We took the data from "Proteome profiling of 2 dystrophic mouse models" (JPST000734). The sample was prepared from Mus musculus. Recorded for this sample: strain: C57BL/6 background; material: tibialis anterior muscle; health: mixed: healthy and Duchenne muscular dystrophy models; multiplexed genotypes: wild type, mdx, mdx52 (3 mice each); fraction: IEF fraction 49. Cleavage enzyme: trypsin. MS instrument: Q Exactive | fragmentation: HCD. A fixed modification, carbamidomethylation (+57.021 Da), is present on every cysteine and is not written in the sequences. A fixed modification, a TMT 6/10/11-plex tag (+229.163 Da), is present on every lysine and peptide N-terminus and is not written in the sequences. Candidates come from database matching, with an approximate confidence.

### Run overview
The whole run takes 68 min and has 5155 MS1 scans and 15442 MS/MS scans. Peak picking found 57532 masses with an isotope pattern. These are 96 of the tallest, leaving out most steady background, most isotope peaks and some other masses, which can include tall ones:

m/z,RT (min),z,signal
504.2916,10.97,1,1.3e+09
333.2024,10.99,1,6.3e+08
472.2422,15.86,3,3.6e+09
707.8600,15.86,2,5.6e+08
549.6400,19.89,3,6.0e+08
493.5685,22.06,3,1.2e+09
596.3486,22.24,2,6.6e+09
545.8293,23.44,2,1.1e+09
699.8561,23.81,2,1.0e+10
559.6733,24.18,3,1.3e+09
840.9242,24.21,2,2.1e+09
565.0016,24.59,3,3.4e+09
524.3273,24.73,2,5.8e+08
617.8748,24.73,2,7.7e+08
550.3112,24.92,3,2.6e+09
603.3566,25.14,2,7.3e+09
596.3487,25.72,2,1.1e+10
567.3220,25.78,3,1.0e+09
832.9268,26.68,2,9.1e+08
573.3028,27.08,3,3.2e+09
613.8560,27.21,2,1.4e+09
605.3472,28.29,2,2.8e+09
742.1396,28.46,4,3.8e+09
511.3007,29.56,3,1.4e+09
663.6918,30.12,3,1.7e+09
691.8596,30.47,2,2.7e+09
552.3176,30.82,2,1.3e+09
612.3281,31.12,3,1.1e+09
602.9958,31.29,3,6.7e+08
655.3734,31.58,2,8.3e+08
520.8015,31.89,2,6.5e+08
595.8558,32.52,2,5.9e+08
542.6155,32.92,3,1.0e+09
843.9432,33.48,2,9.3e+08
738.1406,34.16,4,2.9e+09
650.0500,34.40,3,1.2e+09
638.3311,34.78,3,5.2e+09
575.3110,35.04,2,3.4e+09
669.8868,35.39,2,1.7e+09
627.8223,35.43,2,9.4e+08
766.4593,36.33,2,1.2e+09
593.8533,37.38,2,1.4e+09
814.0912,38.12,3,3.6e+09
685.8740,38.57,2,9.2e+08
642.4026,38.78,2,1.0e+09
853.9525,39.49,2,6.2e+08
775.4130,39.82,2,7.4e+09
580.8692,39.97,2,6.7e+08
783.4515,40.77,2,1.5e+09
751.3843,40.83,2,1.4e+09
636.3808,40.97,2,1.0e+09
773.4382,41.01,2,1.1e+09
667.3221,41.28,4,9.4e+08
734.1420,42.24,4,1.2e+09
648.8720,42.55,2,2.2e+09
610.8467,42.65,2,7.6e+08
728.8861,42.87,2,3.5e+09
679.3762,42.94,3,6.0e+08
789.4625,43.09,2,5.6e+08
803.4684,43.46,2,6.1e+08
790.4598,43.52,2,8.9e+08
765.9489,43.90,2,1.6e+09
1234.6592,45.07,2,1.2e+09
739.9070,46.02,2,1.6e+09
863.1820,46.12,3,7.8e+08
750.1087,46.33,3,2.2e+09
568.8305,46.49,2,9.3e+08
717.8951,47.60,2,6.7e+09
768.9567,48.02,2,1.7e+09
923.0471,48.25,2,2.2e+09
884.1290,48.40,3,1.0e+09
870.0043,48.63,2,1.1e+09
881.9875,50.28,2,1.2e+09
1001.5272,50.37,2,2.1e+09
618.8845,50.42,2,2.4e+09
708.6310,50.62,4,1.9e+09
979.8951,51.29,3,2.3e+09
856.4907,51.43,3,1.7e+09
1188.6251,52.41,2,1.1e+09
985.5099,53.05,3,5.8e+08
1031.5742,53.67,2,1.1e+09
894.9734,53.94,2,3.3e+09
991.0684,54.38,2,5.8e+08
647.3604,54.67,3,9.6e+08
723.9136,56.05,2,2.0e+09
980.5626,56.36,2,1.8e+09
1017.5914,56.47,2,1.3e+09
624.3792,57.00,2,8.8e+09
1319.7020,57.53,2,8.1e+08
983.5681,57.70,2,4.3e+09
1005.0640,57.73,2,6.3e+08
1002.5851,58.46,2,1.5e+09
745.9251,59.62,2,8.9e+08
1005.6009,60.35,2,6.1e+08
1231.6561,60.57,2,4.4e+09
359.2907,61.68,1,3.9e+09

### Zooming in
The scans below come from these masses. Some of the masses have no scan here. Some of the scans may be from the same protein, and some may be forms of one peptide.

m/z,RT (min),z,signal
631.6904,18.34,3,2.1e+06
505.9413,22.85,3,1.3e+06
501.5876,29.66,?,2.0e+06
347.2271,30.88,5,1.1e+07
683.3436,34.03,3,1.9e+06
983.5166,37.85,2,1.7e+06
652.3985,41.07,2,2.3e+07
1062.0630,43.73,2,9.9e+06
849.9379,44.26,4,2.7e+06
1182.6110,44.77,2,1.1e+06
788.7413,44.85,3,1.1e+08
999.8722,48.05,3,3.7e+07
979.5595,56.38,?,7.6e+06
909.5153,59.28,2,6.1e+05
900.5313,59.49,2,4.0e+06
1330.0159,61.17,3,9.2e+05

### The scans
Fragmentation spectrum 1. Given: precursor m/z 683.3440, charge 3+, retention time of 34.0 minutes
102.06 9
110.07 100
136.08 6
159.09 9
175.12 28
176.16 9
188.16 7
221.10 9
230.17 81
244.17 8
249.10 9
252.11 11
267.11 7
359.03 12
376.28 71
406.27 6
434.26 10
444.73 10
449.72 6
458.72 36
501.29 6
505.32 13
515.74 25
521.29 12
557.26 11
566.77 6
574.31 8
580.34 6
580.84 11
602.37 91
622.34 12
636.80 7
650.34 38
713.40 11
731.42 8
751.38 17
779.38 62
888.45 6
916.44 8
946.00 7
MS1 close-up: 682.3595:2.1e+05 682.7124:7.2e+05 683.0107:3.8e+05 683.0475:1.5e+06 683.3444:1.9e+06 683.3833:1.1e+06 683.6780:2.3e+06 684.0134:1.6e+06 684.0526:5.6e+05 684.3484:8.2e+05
Peak identities: 376.28 is y1 +K, 505.32 is y2 +E, 602.37 is y3 +P, 731.42 is y4 +E, 434.26 is b2 +GF, 521.29 is b3 +S, 650.34 is b4 +E, 779.38 is b5 +E, 916.44 is b6 +H, 458.72 is b6^2+, 515.74 is b7^2+ +N, 713.40 is y4-H2O, 449.72 is b6-H2O^2+, 557.26 is b8-H2O^2+, 406.27 is a2, 622.34 is a4, 751.38 is a5, 888.45 is a6, 249.10 is internal EH-H2O, 252.11 is internal HN, 267.11 is internal EH, 102.06 is immonium E, 110.07 is immonium H, 159.09 is immonium W, 230.17 is tag ion
Best match: GFSEEHNTWEPEK - 0.99

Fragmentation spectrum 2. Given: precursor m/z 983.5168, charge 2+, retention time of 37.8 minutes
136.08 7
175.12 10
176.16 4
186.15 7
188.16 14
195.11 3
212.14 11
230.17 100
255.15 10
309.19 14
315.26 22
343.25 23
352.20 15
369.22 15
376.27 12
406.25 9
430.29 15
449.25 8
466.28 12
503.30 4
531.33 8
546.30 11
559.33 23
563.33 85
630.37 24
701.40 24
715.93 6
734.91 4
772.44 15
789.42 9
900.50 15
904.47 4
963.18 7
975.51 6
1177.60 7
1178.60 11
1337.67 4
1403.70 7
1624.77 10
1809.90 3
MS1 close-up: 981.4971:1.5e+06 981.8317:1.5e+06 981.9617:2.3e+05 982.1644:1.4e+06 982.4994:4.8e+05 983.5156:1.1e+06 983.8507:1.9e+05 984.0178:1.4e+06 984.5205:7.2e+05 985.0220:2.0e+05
Peak identities: 175.12 is y1 +R, 369.22 is y3 +PP, 466.28 is y4 +P, 563.33 is y5 +P, 789.42 is y7 +PE, 343.25 is b1 +I, 430.29 is b2 +S, 559.33 is b3 +E, 630.37 is b4 +A, 701.40 is b5 +A, 772.44 is b6 +A, 900.50 is b7 +Q, 1177.60 is b9 +YN, 1403.70 is b11 +PE, 255.15 is y2-NH3, 352.20 is y3-NH3, 449.25 is y4-NH3, 546.30 is y5-NH3, 315.26 is a1, 531.33 is a3, 195.11 is internal PP, 136.08 is immonium Y, 230.17 is tag ion
Best match: ISEAAAQYNPEPPPPR - 0.99

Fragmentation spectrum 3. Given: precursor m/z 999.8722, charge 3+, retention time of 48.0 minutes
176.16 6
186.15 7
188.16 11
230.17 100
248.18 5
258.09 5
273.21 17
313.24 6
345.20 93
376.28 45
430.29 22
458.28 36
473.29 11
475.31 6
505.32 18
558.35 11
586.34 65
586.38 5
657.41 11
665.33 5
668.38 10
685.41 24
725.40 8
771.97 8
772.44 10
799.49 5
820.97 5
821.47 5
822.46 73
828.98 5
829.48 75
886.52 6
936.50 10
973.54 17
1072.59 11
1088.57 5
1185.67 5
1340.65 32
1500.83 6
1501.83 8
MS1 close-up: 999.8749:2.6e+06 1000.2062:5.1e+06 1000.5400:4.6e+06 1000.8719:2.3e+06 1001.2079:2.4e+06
Peak identities: 376.28 is y1 +K, 505.32 is y2 +E, 668.38 is y3 +Y, 725.40 is y4 +G, 822.46 is y5 +P, 936.50 is y6 +N, 1340.65 is y9 +PCF, 345.20 is b1 +D, 458.28 is b2 +I, 586.34 is b3 +Q, 685.41 is b4 +V, 772.44 is b5 +S, 1072.59 is b9, 1185.67 is b10 +L, 771.97 is b11^2+ +K, 829.48 is b12^2+ +D, 1088.57 is b16^2+, 820.97 is b12-NH3^2+, 430.29 is a2, 558.35 is a3, 657.41 is a4, 258.09 is internal PC, 473.29 is internal KD, 586.38 is internal LKD, 230.17 is tag ion, 821.47 is b12-NH3^2+ 13C
Best match: DIQVSSGGVLKDPCFNPGYEK - 0.99

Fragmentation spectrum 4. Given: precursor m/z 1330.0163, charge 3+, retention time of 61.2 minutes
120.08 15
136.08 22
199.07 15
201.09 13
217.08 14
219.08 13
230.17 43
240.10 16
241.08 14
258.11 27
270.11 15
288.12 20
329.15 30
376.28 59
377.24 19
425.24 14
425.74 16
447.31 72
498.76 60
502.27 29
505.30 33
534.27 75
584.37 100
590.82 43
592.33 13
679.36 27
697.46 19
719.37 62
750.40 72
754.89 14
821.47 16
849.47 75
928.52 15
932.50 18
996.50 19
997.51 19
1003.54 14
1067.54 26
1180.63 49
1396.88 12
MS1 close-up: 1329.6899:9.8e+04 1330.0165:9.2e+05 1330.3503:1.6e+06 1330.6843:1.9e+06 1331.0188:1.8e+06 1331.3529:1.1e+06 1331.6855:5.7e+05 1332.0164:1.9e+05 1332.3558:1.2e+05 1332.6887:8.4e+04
Peak identities: 376.28 is y1 +K, 447.31 is y2 +A, 584.37 is y3 +H, 697.46 is y4 +I, 928.52 is y6 +CA, 377.24 is b1 +F, 505.30 is b2 +Q, 592.33 is b3 +S, 679.36 is b4 +S, 750.40 is b5 +A, 849.47 is b6 +V, 996.50 is b7 +M[+15.9949], 1067.54 is b8 +A, 1180.63 is b9 +L, 932.50 is b7-CH4SO, 1003.54 is b8-CH4SO, 821.47 is a6, 199.07 is internal SE-H2O, 201.09 is internal EA, 217.08 is internal SE, 219.08 is internal M[+15.9949]A, 240.10 is internal QE-H2O, 258.11 is internal QE, 270.11 is internal EAS-H2O, 288.12 is internal EAS, 329.15 is internal QEA, 120.08 is immonium F, 136.08 is immonium Y, 230.17 is tag ion, 997.51 is b7 13C
Best match: FQSSAVM[+15.9949]ALQEASEAYLVGLFEDTNLCAIHAK - 0.90

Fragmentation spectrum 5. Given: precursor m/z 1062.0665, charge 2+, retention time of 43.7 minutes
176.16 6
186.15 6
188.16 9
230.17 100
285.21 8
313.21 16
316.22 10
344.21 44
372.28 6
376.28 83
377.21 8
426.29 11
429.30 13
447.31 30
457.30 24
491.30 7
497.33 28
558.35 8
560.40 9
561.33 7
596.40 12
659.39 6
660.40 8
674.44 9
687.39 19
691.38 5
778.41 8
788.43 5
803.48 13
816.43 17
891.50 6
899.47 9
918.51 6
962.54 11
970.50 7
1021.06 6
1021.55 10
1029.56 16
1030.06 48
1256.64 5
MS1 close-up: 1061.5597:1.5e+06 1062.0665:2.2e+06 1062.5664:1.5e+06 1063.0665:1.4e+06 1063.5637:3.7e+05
Peak identities: 376.28 is y1 +K, 491.30 is y2 +D, 691.38 is y4 +AE, 778.41 is y5 +S, 891.50 is y6 +L, 962.54 is y7 +A, 377.21 is b1 +M[+15.9949], 561.33 is b3 +IA, 660.40 is b4 +V, 426.29 is b2-CH4SO, 497.33 is b3-CH4SO, 596.40 is b4-CH4SO, 1030.06 is p-CH4SO^2+, 230.17 is tag ion
Best match: M[+15.9949]IAVCQNVALSAEDK - 0.99
Likely also present: NLTEEM[+15.9949]AGLDENIAK (2+), giving 447.31 is y2, 457.30 is b2, 558.35 is b3, 560.40 is y3, 674.44 is y4, 687.39 is b4, 803.48 is y5, 816.43 is b5, 918.51 is y6

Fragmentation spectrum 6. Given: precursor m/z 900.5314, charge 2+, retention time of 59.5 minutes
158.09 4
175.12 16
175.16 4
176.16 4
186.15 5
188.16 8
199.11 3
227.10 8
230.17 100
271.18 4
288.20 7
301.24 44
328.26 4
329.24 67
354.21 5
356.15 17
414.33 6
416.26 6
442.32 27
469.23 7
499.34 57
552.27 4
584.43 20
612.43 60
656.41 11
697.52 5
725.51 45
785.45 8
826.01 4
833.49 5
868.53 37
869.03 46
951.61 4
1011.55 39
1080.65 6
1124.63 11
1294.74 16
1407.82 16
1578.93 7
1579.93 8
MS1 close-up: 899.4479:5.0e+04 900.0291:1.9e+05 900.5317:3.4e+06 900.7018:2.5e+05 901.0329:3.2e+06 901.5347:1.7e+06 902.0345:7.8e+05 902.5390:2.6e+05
Peak identities: 175.12 is y1 +R, 288.20 is y2 +L, 329.24 is b1 +V, 442.32 is b2 +L, 499.34 is b3 +G, 612.43 is b4 +L, 725.51 is b5 +L, 951.61 is b7 +PE, 1080.65 is b8 +E, 158.09 is y1-NH3, 271.18 is y2-NH3, 656.41 is y6-CH4SO, 785.45 is y7-CH4SO, 1011.55 is y9-CH4SO, 1124.63 is y10-CH4SO, 1294.74 is y12-CH4SO, 1407.82 is y13-CH4SO, 301.24 is a1, 414.33 is a2, 584.43 is a4, 697.52 is a5, 868.53 is p-CH4SO^2+, 199.11 is internal PE-CO, 227.10 is internal PE, 356.15 is internal PEE, 469.23 is internal LPEE, 230.17 is tag ion, 869.03 is p-CH4SO^2+ 13C
Best match: VLGLLPEEITAM[+15.9949]LR - 0.99

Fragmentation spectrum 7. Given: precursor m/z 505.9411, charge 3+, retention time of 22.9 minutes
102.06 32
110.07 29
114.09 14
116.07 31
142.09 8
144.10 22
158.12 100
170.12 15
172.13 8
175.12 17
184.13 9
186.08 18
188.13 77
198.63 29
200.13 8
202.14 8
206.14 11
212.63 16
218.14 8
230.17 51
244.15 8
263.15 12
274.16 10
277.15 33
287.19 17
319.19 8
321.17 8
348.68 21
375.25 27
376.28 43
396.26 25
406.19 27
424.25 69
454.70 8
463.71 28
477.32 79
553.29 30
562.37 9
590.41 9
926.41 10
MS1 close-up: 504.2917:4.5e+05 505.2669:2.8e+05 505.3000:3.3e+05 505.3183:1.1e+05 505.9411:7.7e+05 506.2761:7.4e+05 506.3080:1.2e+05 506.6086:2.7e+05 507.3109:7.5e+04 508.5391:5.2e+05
Peak identities: 376.28 is y1 +K, 477.32 is y2 +T, 590.41 is y3 +I, 287.19 is b1 +G, 424.25 is b2 +H, 212.63 is b2^2+, 553.29 is b3 +E, 277.15 is b3^2+, 348.68 is b4^2+ +E[+14.0157], 406.19 is b5^2+ +D, 926.41 is b6 +D, 463.71 is b6^2+, 454.70 is b6-H2O^2+, 396.26 is a2, 102.06 is immonium E, 110.07 is immonium H, 230.17 is tag ion
Best match: GHEE[+14.0157]DDITK - 0.85

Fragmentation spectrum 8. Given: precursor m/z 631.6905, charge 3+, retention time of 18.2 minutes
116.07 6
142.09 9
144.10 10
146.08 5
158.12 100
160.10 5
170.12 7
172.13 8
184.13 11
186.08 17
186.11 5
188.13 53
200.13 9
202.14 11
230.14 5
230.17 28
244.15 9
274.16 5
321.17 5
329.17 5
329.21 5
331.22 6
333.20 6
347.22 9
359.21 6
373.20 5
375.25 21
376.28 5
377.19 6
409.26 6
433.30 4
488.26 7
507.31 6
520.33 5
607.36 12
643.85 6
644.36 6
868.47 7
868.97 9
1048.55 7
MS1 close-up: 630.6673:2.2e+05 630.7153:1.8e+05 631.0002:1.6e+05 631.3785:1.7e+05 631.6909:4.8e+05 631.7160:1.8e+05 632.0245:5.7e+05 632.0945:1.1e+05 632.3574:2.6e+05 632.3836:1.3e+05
Peak identities: 376.28 is y1 +K, 433.30 is y2 +G, 520.33 is y3 +S, 607.36 is y4 +S, 1048.55 is y9, 359.21 is b1 +E, 488.26 is b2 +E, 507.31 is b5^2+ +KPA, 643.85 is b8^2+ +ASD, 331.22 is a1, 230.17 is tag ion, 644.36 is b8^2+ 13C
Best match: EEKPAASDSSGK - 0.90

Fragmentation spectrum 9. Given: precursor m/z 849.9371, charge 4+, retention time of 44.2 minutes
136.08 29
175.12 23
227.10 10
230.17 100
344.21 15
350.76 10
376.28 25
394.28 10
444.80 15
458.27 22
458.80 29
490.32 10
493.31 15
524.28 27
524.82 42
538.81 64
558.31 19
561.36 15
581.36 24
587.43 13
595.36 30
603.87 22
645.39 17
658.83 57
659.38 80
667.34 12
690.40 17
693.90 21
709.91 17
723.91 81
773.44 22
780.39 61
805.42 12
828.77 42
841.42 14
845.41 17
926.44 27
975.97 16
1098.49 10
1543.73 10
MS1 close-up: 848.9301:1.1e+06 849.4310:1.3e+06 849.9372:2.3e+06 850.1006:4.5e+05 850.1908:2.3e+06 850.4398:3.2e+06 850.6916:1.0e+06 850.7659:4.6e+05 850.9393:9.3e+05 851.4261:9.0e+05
Peak identities: 376.28 is y1 +K, 490.32 is y2 +N, 561.36 is y3 +A, 690.40 is y4 +E, 805.42 is y5 +D, 558.31 is y8^2+ +PGR, 667.34 is y9^2+ +W[+31.9898], 780.39 is y11^2+ +PE, 926.44 is y13^2+ +YE, 975.97 is y14^2+ +V, 587.43 is b1 +K, 350.76 is b2^2+ +L, 394.28 is b3^2+ +S, 458.80 is b4^2+ +E, 538.81 is b5^2+ +C, 595.36 is b6^2+ +L, 659.38 is b7^2+ +Q, 723.91 is b8^2+ +E, 773.44 is b9^2+ +V, 658.83 is y9-NH3^2+, 227.10 is internal EP, 136.08 is immonium Y, 230.17 is tag ion
Best match: KLSECLQEVYEPEW[+31.9898]PGRDEANK - 0.90

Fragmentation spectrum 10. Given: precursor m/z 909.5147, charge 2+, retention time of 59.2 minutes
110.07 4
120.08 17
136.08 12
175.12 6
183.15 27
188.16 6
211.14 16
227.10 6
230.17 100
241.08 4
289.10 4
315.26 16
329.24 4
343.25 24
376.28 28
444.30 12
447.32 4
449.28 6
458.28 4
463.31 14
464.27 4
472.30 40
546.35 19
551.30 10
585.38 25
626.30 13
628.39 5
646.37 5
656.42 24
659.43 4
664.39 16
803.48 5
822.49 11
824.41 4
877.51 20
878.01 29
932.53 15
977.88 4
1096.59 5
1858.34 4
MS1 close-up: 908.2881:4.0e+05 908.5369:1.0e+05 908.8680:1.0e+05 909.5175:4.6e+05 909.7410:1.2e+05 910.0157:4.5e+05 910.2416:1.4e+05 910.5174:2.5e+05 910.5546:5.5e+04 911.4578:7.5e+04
Peak identities: 376.28 is y1 +K, 463.31 is y2 +S, 343.25 is b1 +L, 472.30 is b2 +E, 585.38 is b3 +L, 656.42 is b4 +A, 803.48 is b5 +F, 932.53 is b6 +E, 546.35 is y3-CH4SO, 659.43 is y4-CH4SO, 822.49 is y5-CH4SO, 315.26 is a1, 444.30 is a2, 877.51 is p-CH4SO^2+, 120.08 is immonium F, 136.08 is immonium Y, 230.17 is tag ion, 878.01 is p-CH4SO^2+ 13C
Best match: LELAFEYLM[+15.9949]SK - 0.99

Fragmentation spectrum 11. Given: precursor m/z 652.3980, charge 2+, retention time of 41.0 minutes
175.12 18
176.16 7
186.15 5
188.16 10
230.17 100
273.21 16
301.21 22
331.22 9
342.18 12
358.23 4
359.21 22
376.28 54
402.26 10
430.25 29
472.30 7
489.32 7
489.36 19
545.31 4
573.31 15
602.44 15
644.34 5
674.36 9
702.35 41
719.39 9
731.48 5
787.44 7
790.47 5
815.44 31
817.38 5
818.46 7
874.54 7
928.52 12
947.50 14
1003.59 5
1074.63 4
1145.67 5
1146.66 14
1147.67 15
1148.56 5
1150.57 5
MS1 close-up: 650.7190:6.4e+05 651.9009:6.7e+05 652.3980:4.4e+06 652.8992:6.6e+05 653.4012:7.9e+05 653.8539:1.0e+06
Peak identities: 376.28 is y1 +K, 489.36 is y2 +I, 602.44 is y3 +L, 731.48 is y4 +E, 874.54 is y5 +E[+14.0157], 1003.59 is y6 +E, 301.21 is b1 +A, 430.25 is b2 +E, 573.31 is b3 +E[+14.0157], 702.35 is b4 +E, 815.44 is b5 +L, 928.52 is b6 +I, 273.21 is a1, 402.26 is a2, 545.31 is a3, 674.36 is a4, 787.44 is a5, 230.17 is tag ion
Best match: AEE[+14.0157]ELIK - 0.90

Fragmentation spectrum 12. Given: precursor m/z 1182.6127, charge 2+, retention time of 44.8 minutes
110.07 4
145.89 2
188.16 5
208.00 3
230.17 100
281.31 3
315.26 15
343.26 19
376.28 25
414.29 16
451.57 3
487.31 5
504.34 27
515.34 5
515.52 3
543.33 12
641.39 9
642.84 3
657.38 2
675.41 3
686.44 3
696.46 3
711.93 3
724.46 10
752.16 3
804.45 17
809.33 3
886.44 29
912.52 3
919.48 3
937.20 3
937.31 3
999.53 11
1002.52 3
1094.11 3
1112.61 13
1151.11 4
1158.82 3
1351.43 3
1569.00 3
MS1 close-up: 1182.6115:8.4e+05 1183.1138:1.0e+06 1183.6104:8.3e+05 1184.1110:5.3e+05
Peak identities: 376.28 is y1 +K, 504.34 is y2 +Q, 641.39 is y3 +H, 804.45 is y4 +Y, 919.48 is y5 +D, 343.26 is b1 +I, 414.29 is b2 +A, 543.33 is b3 +E, 657.38 is b4 +N, 886.44 is b6 +ND, 999.53 is b7 +L, 1112.61 is b8 +L, 487.31 is y2-NH3, 1002.52 is y6-CH4SO, 315.26 is a1, 515.34 is a3, 110.07 is immonium H, 230.17 is tag ion
Best match: IAENNDLLWM[+15.9949]DYHQK - 0.98

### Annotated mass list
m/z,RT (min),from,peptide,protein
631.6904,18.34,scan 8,EEKPAASDSSGK,Tfg
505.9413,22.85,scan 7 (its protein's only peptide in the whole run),GHEE[+14.0157]DDITK,Wfs1 (rests on one peptide)
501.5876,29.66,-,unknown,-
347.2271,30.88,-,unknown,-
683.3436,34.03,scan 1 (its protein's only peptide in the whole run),GFSEEHNTWEPEK,Cbx5 (rests on one peptide)
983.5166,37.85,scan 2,ISEAAAQYNPEPPPPR,Capns1
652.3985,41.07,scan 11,AEE[+14.0157]ELIK,Bin1 (or a close relative)
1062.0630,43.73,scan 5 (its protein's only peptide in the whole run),M[+15.9949]IAVCQNVALSAEDK,Mrpl10 (rests on one peptide)
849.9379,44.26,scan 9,KLSECLQEVYEPEW[+31.9898]PGRDEANK,Bin1
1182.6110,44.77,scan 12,IAENNDLLWM[+15.9949]DYHQK,Bin1
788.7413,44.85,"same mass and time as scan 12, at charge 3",IAENNDLLWM[+15.9949]DYHQK,Bin1
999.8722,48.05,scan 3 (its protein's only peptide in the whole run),DIQVSSGGVLKDPCFNPGYEK,Entpd1 (rests on one peptide)
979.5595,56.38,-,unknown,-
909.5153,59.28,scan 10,LELAFEYLM[+15.9949]SK,Snx17
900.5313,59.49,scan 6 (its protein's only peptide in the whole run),VLGLLPEEITAM[+15.9949]LR,Myh14 (rests on one peptide)
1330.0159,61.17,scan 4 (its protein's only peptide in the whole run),FQSSAVM[+15.9949]ALQEASEAYLVGLFEDTNLCAIHAK,H3c2 (rests on one peptide)

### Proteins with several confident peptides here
- Scans 9, 11 and 12: 3 peptides of Myc box-dependent-interacting protein 1 (Bin1, O08539). These scans cover residues 81-117 and 205-211 of its 588 residues. 1 of the peptides could also come from a close relative.